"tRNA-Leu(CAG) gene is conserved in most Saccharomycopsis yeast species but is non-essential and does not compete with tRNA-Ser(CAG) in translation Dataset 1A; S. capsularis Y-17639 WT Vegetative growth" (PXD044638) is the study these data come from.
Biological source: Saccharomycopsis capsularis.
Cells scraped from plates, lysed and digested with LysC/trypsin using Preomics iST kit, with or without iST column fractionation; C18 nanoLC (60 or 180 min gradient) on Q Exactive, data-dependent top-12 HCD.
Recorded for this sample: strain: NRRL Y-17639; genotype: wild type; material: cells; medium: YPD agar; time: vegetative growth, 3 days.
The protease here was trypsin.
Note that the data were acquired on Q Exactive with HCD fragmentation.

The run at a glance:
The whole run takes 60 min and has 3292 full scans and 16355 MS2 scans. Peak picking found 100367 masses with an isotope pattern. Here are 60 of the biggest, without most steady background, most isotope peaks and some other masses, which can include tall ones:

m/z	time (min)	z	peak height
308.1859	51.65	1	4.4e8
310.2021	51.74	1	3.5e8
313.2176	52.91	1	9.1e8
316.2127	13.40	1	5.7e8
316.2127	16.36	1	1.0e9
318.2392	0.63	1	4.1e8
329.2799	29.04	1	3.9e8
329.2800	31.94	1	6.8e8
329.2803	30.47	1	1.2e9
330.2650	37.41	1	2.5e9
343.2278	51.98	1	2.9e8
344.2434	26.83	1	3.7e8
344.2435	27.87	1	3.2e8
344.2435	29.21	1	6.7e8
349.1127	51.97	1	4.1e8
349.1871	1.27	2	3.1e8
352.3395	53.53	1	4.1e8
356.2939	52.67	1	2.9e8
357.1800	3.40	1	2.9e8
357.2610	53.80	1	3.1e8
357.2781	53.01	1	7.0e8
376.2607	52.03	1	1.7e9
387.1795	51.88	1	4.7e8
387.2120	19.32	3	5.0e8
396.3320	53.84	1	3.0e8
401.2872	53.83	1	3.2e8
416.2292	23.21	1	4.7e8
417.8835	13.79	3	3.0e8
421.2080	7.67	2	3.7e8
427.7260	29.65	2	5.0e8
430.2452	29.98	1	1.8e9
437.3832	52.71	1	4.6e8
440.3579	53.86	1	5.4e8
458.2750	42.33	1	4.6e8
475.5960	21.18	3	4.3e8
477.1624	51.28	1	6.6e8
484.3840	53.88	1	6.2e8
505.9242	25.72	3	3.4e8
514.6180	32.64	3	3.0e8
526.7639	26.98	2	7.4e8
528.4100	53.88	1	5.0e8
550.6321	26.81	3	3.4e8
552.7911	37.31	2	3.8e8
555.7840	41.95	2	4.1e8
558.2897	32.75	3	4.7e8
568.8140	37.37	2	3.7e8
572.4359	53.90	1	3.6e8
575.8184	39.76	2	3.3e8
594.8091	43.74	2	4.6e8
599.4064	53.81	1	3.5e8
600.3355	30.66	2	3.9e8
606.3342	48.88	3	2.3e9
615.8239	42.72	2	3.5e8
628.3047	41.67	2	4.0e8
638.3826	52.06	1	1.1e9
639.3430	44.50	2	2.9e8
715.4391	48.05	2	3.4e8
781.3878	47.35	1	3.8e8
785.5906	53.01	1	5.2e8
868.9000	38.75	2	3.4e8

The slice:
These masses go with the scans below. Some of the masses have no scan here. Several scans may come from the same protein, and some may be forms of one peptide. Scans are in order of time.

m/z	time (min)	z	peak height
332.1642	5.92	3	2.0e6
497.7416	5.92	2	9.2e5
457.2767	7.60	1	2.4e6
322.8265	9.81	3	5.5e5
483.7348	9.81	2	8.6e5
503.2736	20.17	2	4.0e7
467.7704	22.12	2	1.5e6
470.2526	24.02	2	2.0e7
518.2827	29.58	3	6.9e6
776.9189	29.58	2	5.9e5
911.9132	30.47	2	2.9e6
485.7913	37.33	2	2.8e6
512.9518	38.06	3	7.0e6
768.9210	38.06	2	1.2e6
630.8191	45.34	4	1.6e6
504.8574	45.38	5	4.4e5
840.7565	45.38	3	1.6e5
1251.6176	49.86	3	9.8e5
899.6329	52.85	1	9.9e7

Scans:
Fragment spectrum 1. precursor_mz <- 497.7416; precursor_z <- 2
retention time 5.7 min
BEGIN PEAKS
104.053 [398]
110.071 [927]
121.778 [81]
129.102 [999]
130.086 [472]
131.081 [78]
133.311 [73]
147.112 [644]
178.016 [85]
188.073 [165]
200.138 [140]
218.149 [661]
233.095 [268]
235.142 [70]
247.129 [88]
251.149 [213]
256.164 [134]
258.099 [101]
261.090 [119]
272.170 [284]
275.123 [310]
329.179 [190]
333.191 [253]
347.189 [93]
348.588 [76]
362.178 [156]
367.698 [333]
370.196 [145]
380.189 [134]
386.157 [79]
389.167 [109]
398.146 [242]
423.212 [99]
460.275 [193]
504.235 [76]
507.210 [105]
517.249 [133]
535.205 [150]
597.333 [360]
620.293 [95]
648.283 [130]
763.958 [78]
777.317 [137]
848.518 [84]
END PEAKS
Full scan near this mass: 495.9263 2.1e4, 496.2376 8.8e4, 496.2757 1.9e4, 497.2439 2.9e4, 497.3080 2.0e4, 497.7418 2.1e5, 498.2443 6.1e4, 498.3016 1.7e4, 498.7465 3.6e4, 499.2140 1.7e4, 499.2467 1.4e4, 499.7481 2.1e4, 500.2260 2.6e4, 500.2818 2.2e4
Best candidate: MEHHLEAK [secure]
Annotation: 104.053 (imm. M) | 110.071 (imm. H) | 129.102 (y1-H2O) | 130.086 (y1-NH3) | 147.112 (y1) | 200.138 (y2-H2O) | 218.149 (y2) | 233.095 (a2) | 247.129 (int(HH-CO)) | 251.149 (int(HL)) | 261.090 (b2) | 275.123 (int(HH)) | 329.179 (y3-H2O) | 347.189 (y3) | 362.178 (int(HLE-H2O)) | 367.698 (y6²⁺) | 380.189 (int(HLE)) | 389.167 (b6²⁺) | 398.146 (b3) | 423.212 (y7-H2O²⁺) | 460.275 (y4) | 507.210 (a4) | 517.249 (int(EHHL)) | 535.205 (b4) | 597.333 (y5) | 620.293 (a5) | 648.283 (b5)

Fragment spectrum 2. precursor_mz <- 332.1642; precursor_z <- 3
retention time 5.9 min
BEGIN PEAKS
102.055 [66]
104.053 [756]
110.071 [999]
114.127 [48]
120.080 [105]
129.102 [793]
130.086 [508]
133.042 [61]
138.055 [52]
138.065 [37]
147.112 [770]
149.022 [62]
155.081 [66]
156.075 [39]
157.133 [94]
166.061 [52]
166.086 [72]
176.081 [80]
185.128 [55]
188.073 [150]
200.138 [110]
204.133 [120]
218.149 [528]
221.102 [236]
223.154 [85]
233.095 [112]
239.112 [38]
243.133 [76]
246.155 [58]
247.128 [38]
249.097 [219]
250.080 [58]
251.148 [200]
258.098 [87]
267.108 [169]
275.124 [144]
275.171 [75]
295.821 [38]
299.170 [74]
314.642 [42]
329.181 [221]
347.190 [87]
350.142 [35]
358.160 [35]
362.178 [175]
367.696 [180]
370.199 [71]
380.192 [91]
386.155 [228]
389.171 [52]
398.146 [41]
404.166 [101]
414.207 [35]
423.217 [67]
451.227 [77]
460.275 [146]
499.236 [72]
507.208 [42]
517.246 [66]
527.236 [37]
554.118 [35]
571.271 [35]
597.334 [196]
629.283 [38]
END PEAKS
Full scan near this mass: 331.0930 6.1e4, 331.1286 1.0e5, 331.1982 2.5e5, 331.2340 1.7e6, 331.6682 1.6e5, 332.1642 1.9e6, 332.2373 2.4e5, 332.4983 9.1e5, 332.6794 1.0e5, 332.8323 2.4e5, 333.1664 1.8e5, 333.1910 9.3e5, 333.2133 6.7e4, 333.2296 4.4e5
Same neutral mass as scan 1, in a different charge state and at about the same time. The peaks in common include that scan's b3, b6²⁺, y1, y2, y3, y4, y5 and y6²⁺.
Best candidate: MEHHLEAK [secure]
Annotation: 102.055 (imm. E) | 104.053 (imm. M) | 110.071 (imm. H) | 129.102 (y1-H2O) | 130.086 (y1-NH3) | 147.112 (y1) | 200.138 (y2-H2O) | 218.149 (y2) | 223.154 (int(HL-CO)) | 233.095 (a2) | 239.112 (int(EH-CO)) | 243.133 (int(LE)) | 247.128 (int(HH-CO)) | 249.097 (int(EH-H2O)) | 251.148 (int(HL)) | 267.108 (int(EH)) | 275.124 (int(HH)) | 299.170 (y5²⁺) | 329.181 (y3-H2O) | 347.190 (y3) | 362.178 (int(HLE-H2O)) | 367.696 (y6²⁺) | 380.192 (int(HLE)) | 386.155 (int(EHH-H2O)) | 389.171 (b6²⁺) | 398.146 (b3) | 404.166 (int(EHH)) | 423.217 (y7-H2O²⁺) | 451.227 (int(HLEA)) | 460.275 (y4) | 517.246 (int(EHHL)) | 597.334 (y5)

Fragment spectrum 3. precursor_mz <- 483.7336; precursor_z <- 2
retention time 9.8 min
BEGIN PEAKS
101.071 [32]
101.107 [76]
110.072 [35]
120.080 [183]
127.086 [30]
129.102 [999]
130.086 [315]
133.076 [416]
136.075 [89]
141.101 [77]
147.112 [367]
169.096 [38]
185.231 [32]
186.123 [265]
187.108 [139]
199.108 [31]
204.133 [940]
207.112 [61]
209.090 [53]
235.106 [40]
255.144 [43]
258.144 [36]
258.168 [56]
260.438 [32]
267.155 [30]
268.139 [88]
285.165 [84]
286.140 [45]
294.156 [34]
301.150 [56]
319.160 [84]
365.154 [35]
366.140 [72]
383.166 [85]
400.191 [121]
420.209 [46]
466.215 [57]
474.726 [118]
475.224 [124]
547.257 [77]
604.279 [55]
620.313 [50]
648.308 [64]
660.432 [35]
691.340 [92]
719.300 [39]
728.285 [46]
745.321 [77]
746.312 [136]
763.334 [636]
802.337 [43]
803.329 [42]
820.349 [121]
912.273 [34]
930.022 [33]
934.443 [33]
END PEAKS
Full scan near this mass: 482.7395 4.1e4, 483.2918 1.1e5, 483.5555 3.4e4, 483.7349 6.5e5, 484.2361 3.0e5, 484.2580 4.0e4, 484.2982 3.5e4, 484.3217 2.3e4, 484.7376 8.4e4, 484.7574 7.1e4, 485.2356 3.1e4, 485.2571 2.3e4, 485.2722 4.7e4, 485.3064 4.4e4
Best candidate: QRDFTDGK [secure]
Annotation: 101.071 (a1) | 101.107 (imm. K) | 120.080 (imm. F) | 129.102 (y1-H2O) | 130.086 (y1-NH3) | 147.112 (y1) | 186.123 (y2-H2O) | 187.108 (y2-NH3) | 204.133 (y2) | 267.155 (b2-H2O) | 268.139 (b2-NH3) | 285.165 (b2) | 301.150 (y3-H2O) | 319.160 (y3) | 383.166 (b3-NH3) | 400.191 (b3) | 420.209 (y4) | 474.726 (parent-H2O²⁺) | 475.224 (parent-NH3²⁺) | 547.257 (b4) | 620.313 (a5) | 648.308 (b5) | 745.321 (b6-H2O) | 746.312 (b6-NH3) | 763.334 (b6) | 802.337 (b7-H2O) | 803.329 (b7-NH3) | 820.349 (b7)

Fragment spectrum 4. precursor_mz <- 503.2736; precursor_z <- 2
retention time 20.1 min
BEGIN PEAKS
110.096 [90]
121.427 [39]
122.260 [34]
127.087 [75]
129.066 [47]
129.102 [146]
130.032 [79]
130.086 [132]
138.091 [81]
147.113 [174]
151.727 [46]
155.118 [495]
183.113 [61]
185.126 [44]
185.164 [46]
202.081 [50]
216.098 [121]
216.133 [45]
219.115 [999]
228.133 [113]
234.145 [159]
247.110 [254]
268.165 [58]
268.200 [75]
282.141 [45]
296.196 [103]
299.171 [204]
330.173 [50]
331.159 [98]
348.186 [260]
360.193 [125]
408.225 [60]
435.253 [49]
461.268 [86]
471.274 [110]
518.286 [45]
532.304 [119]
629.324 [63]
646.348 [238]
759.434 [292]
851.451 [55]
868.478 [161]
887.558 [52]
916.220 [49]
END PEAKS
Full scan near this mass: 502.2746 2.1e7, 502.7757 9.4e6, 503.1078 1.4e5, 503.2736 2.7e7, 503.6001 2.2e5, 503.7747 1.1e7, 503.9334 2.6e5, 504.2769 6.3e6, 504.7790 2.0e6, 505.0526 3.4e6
Best candidate: M[Oxidation]VINALNSK [secure]
Annotation: 129.102 (y1-H2O) | 130.086 (y1-NH3) | 147.113 (y1) | 183.113 (b2-CH4SO) | 185.126 (int(AL)) | 202.081 (int(NS)) | 216.133 (y2-H2O) | 219.115 (a2) | 228.133 (int(IN)) | 234.145 (y2) | 247.110 (b2) | 296.196 (b3-CH4SO) | 299.171 (int(INA)) | 330.173 (y3-H2O) | 331.159 (y3-NH3) | 348.186 (y3) | 360.193 (b3) | 461.268 (y4) | 471.274 (parent-CH4SO²⁺) | 532.304 (y5) | 629.324 (y6-NH3) | 646.348 (y6) | 759.434 (y7)

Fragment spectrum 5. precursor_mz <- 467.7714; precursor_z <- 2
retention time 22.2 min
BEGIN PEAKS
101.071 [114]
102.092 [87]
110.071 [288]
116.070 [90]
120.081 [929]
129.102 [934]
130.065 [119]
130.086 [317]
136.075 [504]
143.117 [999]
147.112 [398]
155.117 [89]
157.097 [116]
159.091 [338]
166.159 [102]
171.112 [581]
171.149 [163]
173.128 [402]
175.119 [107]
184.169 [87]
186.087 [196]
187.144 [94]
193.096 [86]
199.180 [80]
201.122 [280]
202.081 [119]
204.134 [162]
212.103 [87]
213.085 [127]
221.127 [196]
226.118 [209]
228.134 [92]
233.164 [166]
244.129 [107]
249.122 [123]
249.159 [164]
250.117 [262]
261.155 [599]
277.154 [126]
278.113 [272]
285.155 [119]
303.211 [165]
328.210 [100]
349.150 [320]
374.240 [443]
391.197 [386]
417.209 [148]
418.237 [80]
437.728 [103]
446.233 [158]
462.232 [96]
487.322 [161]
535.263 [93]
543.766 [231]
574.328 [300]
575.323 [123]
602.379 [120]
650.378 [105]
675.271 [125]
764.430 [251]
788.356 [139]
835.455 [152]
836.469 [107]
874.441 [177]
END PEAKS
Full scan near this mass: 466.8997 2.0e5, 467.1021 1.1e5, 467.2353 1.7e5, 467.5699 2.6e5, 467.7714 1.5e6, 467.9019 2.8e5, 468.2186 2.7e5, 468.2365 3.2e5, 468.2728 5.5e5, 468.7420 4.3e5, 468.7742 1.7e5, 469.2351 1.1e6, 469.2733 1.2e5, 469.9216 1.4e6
Best candidate: VANYILNK [secure]
Annotation: 129.102 (y1-H2O) | 130.086 (y1-NH3) | 136.075 (imm. Y) | 143.117 (a2) | 147.112 (y1) | 171.112 (b2) | 244.129 (y2-NH3) | 261.155 (y2) | 285.155 (b3) | 349.150 (int(ANY)) | 374.240 (y3) | 391.197 (int(NYI)) | 418.237 (y7²⁺) | 462.232 (int(ANYI)) | 487.322 (y4) | 650.378 (y5) | 764.430 (y6) | 835.455 (y7)

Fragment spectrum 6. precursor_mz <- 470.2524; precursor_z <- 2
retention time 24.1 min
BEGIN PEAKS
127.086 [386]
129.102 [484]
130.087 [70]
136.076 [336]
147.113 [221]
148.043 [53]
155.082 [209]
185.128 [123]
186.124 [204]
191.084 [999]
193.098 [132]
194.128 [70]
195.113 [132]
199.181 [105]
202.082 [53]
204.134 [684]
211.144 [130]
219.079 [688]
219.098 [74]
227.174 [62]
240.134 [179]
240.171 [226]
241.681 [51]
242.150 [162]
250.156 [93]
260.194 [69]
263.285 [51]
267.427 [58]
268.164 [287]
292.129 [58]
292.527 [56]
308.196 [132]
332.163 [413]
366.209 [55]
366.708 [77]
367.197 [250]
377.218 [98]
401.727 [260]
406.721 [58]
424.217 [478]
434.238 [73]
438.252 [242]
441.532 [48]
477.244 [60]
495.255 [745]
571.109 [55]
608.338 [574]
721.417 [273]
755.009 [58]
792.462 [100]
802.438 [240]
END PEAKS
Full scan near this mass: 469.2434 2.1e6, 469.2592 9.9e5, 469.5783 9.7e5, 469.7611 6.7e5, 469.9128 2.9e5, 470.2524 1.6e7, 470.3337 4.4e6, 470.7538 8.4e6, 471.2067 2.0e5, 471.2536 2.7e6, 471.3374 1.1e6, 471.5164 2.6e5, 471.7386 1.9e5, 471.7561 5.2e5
Best candidate: M[Oxidation]ALIAGYGK [secure]
Annotation: 129.102 (y1-H2O) | 130.087 (y1-NH3) | 136.076 (imm. Y) | 147.113 (y1) | 155.082 (b2-CH4SO) | 185.128 (int(AL)) | 186.124 (y2-H2O) | 191.084 (a2) | 199.181 (int(LI-CO)) | 204.134 (y2) | 219.079 (b2) | 227.174 (int(LI)) | 242.150 (int(IAG)) | 268.164 (b3-CH4SO) | 292.129 (int(AGY)) | 332.163 (b3) | 367.197 (y3) | 424.217 (y4) | 438.252 (parent-CH4SO²⁺) | 495.255 (y5) | 608.338 (y6) | 721.417 (y7) | 792.462 (y8)

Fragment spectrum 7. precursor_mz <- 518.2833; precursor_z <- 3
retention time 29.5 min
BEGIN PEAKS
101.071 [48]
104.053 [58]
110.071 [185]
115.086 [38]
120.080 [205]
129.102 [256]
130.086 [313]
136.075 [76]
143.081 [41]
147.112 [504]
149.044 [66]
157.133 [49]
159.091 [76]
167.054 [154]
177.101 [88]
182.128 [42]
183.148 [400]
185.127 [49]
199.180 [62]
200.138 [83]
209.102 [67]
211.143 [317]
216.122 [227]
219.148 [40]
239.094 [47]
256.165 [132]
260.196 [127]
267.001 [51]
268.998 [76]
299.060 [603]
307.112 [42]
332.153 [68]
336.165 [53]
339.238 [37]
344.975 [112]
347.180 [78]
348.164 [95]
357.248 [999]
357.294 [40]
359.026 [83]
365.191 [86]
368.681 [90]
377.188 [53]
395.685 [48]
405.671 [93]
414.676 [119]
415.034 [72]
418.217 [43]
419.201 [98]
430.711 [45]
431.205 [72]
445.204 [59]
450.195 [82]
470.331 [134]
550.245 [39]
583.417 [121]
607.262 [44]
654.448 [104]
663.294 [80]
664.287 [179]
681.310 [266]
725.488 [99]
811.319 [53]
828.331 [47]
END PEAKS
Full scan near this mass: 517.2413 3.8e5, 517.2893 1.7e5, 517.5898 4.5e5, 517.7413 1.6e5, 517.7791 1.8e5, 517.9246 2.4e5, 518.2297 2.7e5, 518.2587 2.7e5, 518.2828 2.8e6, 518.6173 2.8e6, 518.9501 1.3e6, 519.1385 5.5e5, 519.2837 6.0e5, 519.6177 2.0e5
Best candidate: QVHAMGGM[Oxidation]AALIPIK [secure]
Annotation: 101.071 (a1) | 104.053 (imm. M) | 110.071 (imm. H) | 115.086 (int(AA-CO)) | 129.102 (y1-H2O) | 130.086 (y1-NH3) | 143.081 (int(AA)) | 147.112 (y1) | 157.133 (int(AL-CO)) | 183.148 (int(IP-CO)) | 185.127 (int(AL)) | 200.138 (a2) | 209.102 (int(HA)) | 211.143 (int(IP)) | 256.165 (int(AAL)) | 260.196 (y2) | 332.153 (b7-H2O²⁺) | 339.238 (y3-H2O) | 347.180 (b3-H2O) | 348.164 (b3-NH3) | 357.248 (y3) | 365.191 (b3) | 405.671 (b8-H2O²⁺) | 414.676 (b8²⁺) | 418.217 (b4-H2O) | 419.201 (b4-NH3) | 450.195 (b9²⁺) | 470.331 (y4) | 550.245 (b5-NH3) | 583.417 (y5) | 607.262 (b6-NH3) | 654.448 (y6) | 663.294 (b7-H2O) | 664.287 (b7-NH3) | 681.310 (b7) | 725.488 (y7) | 811.319 (b8-NH3)

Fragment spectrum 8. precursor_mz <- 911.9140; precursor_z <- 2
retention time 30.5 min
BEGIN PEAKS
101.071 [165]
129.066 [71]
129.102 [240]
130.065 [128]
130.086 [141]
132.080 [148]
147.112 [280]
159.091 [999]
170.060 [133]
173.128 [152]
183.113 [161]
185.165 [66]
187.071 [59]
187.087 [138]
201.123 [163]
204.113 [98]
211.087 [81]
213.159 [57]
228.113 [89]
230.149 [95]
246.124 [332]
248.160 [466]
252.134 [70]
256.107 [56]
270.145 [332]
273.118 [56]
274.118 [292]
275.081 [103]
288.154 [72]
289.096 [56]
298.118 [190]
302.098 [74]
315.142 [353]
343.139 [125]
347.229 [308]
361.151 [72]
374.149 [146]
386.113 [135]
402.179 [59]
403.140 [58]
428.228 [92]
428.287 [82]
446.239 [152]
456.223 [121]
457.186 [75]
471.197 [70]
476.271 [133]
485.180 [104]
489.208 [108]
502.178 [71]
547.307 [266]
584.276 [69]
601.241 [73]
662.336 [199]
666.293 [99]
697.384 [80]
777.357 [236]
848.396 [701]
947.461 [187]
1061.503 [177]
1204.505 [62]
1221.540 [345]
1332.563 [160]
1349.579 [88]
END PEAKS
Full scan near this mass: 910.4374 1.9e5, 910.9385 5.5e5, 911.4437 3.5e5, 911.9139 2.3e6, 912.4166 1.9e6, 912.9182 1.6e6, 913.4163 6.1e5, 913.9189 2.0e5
Best candidate: ISSWQC[Carbamidomethyl]NVADDAEVTK [secure]
Annotation: 101.071 (imm. Q) | 129.102 (y1-H2O) | 130.086 (y1-NH3) | 147.112 (y1) | 159.091 (imm. W) | 173.128 (a2) | 183.113 (b2-H2O) | 187.071 (int(AD)) | 201.123 (b2) | 230.149 (y2-H2O) | 246.124 (int(SW-CO)) | 248.160 (y2) | 256.107 (int(SW-H2O)) | 270.145 (b3-H2O) | 274.118 (int(SW)) | 275.081 (int(C[Carbamidomethyl]N)) | 288.154 (b3) | 289.096 (int(QC[Carbamidomethyl])) | 302.098 (int(ADD)) | 315.142 (int(WQ)) | 343.139 (int(SSW-H2O)) | 347.229 (y3) | 361.151 (int(SSW)) | 374.149 (int(C[Carbamidomethyl]NV)) | 403.140 (int(QC[Carbamidomethyl]N)) | 456.223 (b4-H2O) | 476.271 (y4) | 489.208 (int(SSWQ)) | 547.307 (y5) | 584.276 (b5-H2O) | 662.336 (y6) | 666.293 (y12-H2O²⁺) | 777.357 (y7) | 848.396 (y8) | 947.461 (y9) | 1061.503 (y10) | 1204.505 (y11-NH3) | 1221.540 (y11) | 1332.563 (y12-NH3) | 1349.579 (y12)

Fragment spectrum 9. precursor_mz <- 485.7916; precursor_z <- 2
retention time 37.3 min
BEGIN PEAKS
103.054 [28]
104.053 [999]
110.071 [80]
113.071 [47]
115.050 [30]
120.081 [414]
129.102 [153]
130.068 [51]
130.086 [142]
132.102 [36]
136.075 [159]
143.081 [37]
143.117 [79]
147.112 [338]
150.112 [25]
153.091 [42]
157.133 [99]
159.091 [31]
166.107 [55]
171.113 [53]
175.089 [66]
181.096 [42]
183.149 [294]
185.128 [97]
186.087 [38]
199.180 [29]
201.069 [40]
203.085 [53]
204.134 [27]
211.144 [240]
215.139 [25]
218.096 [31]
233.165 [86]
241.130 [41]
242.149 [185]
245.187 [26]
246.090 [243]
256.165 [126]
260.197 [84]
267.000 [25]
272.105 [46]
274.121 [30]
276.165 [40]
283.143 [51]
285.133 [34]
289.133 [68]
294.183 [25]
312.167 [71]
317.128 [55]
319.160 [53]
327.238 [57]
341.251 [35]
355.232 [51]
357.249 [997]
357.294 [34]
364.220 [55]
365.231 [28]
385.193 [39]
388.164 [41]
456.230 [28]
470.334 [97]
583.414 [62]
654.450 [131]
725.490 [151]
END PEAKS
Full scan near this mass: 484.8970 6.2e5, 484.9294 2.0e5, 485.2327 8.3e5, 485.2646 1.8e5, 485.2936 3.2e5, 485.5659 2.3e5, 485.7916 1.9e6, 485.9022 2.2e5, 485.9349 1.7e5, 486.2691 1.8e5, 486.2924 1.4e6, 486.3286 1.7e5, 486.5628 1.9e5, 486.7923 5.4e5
Against scan 7, the neutral mass is about 582.26 Da lighter. Recurring here: scan 7's y1, y2, y3, y4, y5, y6 and y7.
Best candidate: GGMAALIPIK [secure]
Annotation: 104.053 (imm. M) | 115.050 (b2) | 129.102 (y1-H2O) | 130.086 (y1-NH3) | 143.081 (int(AA)) | 147.112 (y1) | 157.133 (int(AL-CO)) | 175.089 (int(MA-CO)) | 183.149 (int(IP-CO)) | 185.128 (int(AL)) | 203.085 (int(MA)) | 211.144 (int(IP)) | 218.096 (a3) | 246.090 (b3) | 256.165 (int(AAL)) | 260.197 (y2) | 274.121 (int(MAA)) | 289.133 (a4) | 317.128 (b4) | 357.249 (y3) | 388.164 (b5) | 470.334 (y4) | 583.414 (y5) | 654.450 (y6) | 725.490 (y7)

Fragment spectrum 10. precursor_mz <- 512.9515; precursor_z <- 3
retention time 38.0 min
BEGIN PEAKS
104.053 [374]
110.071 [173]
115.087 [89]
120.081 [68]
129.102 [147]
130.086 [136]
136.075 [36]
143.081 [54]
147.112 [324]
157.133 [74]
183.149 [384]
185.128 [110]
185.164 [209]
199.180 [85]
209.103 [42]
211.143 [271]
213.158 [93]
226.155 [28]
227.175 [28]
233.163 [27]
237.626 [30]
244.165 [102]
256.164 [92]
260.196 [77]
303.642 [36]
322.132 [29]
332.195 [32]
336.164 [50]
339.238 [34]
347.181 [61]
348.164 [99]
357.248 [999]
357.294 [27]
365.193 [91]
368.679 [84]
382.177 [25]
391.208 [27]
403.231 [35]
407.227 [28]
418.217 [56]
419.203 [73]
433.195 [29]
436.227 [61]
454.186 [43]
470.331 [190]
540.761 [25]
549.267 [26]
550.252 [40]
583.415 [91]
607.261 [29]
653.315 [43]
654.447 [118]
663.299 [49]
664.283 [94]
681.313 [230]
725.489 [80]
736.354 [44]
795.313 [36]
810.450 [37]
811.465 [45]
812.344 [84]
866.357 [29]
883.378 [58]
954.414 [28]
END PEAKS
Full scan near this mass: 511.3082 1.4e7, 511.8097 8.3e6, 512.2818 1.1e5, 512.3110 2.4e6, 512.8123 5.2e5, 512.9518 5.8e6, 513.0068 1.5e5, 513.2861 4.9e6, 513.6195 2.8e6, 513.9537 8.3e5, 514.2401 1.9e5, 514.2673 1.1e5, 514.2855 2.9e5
Relative to scan 7, this peptide measures about 16.00 Da lighter. The peaks in common include scan 7's b7, y1, y2, y3, y4, y5, y6 and y7.
Best candidate: QVHAMGGMAALIPIK [secure]
Annotation: 104.053 (imm. M) | 110.071 (imm. H) | 115.087 (int(AA-CO)) | 129.102 (y1-H2O) | 130.086 (y1-NH3) | 143.081 (int(AA)) | 147.112 (y1) | 157.133 (int(AL-CO)) | 183.149 (int(IP-CO)) | 185.128 (int(AL)) | 199.180 (int(LI-CO)) | 209.103 (int(HA)) | 211.143 (int(IP)) | 227.175 (int(LI)) | 256.164 (int(AAL)) | 260.196 (y2) | 303.642 (b6-H2O²⁺) | 339.238 (y3-H2O) | 347.181 (b3-H2O) | 348.164 (b3-NH3) | 357.248 (y3) | 365.193 (b3) | 418.217 (b4-H2O) | 419.203 (b4-NH3) | 433.195 (b9-H2O²⁺) | 436.227 (b4) | 470.331 (y4) | 549.267 (b5-H2O) | 550.252 (b5-NH3) | 583.415 (y5) | 607.261 (b6-NH3) | 653.315 (a7) | 654.447 (y6) | 663.299 (b7-H2O) | 664.283 (b7-NH3) | 681.313 (b7) | 725.489 (y7) | 795.313 (b8-NH3) | 812.344 (b8) | 866.357 (b9-NH3) | 883.378 (b9) | 954.414 (b10)

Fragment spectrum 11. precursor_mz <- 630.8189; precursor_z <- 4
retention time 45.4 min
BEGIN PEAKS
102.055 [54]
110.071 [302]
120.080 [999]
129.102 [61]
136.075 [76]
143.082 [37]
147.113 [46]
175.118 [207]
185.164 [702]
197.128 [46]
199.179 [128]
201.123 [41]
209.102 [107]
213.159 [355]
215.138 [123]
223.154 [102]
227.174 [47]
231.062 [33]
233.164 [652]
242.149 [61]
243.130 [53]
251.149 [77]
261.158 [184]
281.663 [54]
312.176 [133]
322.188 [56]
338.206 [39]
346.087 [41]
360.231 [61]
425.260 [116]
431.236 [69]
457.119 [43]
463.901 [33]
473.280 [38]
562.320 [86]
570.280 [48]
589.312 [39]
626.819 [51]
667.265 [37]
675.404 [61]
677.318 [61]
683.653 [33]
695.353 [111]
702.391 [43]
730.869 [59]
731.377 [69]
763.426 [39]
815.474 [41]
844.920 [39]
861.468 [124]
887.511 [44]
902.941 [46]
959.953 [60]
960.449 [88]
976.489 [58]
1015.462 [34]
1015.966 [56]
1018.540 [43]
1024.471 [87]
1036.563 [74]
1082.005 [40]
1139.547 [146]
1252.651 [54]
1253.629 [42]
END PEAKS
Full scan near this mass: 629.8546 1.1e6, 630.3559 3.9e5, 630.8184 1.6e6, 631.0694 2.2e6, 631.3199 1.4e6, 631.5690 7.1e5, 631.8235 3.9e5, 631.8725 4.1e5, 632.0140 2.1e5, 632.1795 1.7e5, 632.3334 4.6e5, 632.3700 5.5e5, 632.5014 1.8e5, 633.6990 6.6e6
Best candidate: VLFLEDDDIAHIYDGELHIHR [secure]
Annotation: 102.055 (imm. E) | 110.071 (imm. H) | 120.080 (imm. F) | 136.075 (imm. Y) | 175.118 (y1) | 185.164 (a2) | 209.102 (int(AH)) | 213.159 (b2) | 223.154 (int(HI-CO)) | 231.062 (int(DD)) | 233.164 (int(LF-CO)) | 251.149 (int(HI)) | 261.158 (int(LF)) | 281.663 (y4²⁺) | 312.176 (y2) | 322.188 (int(IAH)) | 338.206 (y5²⁺) | 346.087 (int(DDD)) | 360.231 (b3) | 425.260 (y3) | 431.236 (y7²⁺) | 463.901 (y11³⁺) | 562.320 (y4) | 570.280 (y9²⁺) | 626.819 (y10²⁺) | 675.404 (y5) | 695.353 (y11²⁺) | 730.869 (y12²⁺) | 731.377 (y12²⁺ iso1) | 844.920 (y14²⁺) | 861.468 (y7) | 959.953 (y16²⁺) | 960.449 (y16²⁺ iso1) | 976.489 (y8) | 1015.462 (y17-H2O²⁺) | 1015.966 (y17-NH3²⁺) | 1024.471 (y17²⁺) | 1139.547 (y9) | 1252.651 (y10)

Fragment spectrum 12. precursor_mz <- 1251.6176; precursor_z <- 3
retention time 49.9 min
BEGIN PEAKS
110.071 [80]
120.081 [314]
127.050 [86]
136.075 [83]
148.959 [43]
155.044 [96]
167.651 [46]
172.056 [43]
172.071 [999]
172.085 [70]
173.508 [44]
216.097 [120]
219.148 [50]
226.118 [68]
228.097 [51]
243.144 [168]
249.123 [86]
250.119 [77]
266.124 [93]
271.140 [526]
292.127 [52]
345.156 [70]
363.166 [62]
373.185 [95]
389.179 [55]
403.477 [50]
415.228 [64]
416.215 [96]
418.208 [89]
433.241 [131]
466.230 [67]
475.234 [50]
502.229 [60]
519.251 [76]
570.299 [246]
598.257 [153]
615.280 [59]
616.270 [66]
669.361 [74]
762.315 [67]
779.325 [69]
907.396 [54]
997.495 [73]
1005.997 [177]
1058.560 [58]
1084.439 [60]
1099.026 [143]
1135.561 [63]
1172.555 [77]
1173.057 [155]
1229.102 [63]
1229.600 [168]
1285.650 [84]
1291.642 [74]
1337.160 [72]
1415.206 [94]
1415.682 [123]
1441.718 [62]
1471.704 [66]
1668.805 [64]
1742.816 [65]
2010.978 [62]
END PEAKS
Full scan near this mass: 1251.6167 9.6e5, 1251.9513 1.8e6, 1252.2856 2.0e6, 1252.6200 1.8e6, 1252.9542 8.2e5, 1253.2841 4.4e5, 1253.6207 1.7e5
Best candidate: GNVFTNYQTGTILFGEPATNAQHSFFQLVHQGTK [probable]
Annotation: 110.071 (imm. H) | 120.081 (imm. F) | 136.075 (imm. Y) | 155.044 (b2-NH3) | 172.071 (b2) | 216.097 (int(TN)) | 243.144 (a3) | 249.123 (int(FT)) | 266.124 (int(QH)) | 271.140 (b3) | 292.127 (int(YQ)) | 415.228 (y4-H2O) | 416.215 (y4-NH3) | 418.208 (b4) | 433.241 (y4) | 502.229 (b5-NH3) | 519.251 (b5) | 570.299 (y5) | 615.280 (b6-H2O) | 616.270 (b6-NH3) | 669.361 (y6) | 779.325 (b7-NH3) | 907.396 (b8-NH3) | 997.495 (y18-NH3²⁺) | 1005.997 (y18²⁺) | 1099.026 (y20²⁺) | 1172.555 (y21²⁺) | 1173.057 (y21²⁺ iso1) | 1229.102 (y22²⁺) | 1229.600 (y22²⁺ iso1) | 1285.650 (y23²⁺) | 1291.642 (y11) | 1415.206 (y26²⁺) | 1742.816 (b16) | 2010.978 (y18)

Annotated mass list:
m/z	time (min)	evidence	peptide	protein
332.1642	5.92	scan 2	MEHHLEAK	Malate synthase (A0AAV5QMI8)
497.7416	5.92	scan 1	MEHHLEAK	Malate synthase (A0AAV5QMI8)
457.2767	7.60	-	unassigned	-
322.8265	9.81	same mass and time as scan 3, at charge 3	QRDFTDGK	Ribosomal 40S subunit protein S18A (A0AAV5QKU0)
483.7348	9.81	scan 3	QRDFTDGK	Ribosomal 40S subunit protein S18A (A0AAV5QKU0)
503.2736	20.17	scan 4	M[Oxidation]VINALNSK	Malate synthase (A0AAV5QMI8)
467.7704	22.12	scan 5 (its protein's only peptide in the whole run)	VANYILNK	Kre5 protein (A0AAV5QLT8) (rests on one peptide)
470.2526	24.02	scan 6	M[Oxidation]ALIAGYGK	Lipid-binding protein (A0AAV5QI27)
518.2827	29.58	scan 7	QVHAMGGM[Oxidation]AALIPIK	Malate synthase (A0AAV5QMI8)
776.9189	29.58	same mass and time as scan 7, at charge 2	QVHAMGGM[Oxidation]AALIPIK	Malate synthase (A0AAV5QMI8)
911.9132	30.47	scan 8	ISSWQC[Carbamidomethyl]NVADDAEVTK	D-arabinitol 2-dehydrogenase [ribulose-forming] (A0AAV5QMT1)
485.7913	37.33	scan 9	GGMAALIPIK	Malate synthase (A0AAV5QMI8)
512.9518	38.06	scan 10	QVHAMGGMAALIPIK	Malate synthase (A0AAV5QMI8)
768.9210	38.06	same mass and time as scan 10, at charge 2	QVHAMGGMAALIPIK	Malate synthase (A0AAV5QMI8)
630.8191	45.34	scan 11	VLFLEDDDIAHIYDGELHIHR	glutamine--fructose-6-phosphate transaminase (isomerizing) (A0AAV5QLC1)
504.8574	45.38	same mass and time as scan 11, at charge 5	VLFLEDDDIAHIYDGELHIHR	glutamine--fructose-6-phosphate transaminase (isomerizing) (A0AAV5QLC1)
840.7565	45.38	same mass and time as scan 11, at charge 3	VLFLEDDDIAHIYDGELHIHR	glutamine--fructose-6-phosphate transaminase (isomerizing) (A0AAV5QLC1)
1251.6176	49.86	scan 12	GNVFTNYQTGTILFGEPATNAQHSFFQLVHQGTK	Glucose-6-phosphate isomerase (A0AAV5QQR8)
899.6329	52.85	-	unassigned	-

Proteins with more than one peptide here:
- Scans 1, 2, 4, 7, 9 and 10: 4 peptides of Malate synthase (DASC09_033180, A0AAV5QMI8, Saccharomycopsis crataegensis). These scans cover residues 107-115, 224-231 and 331-345 of its 554 residues.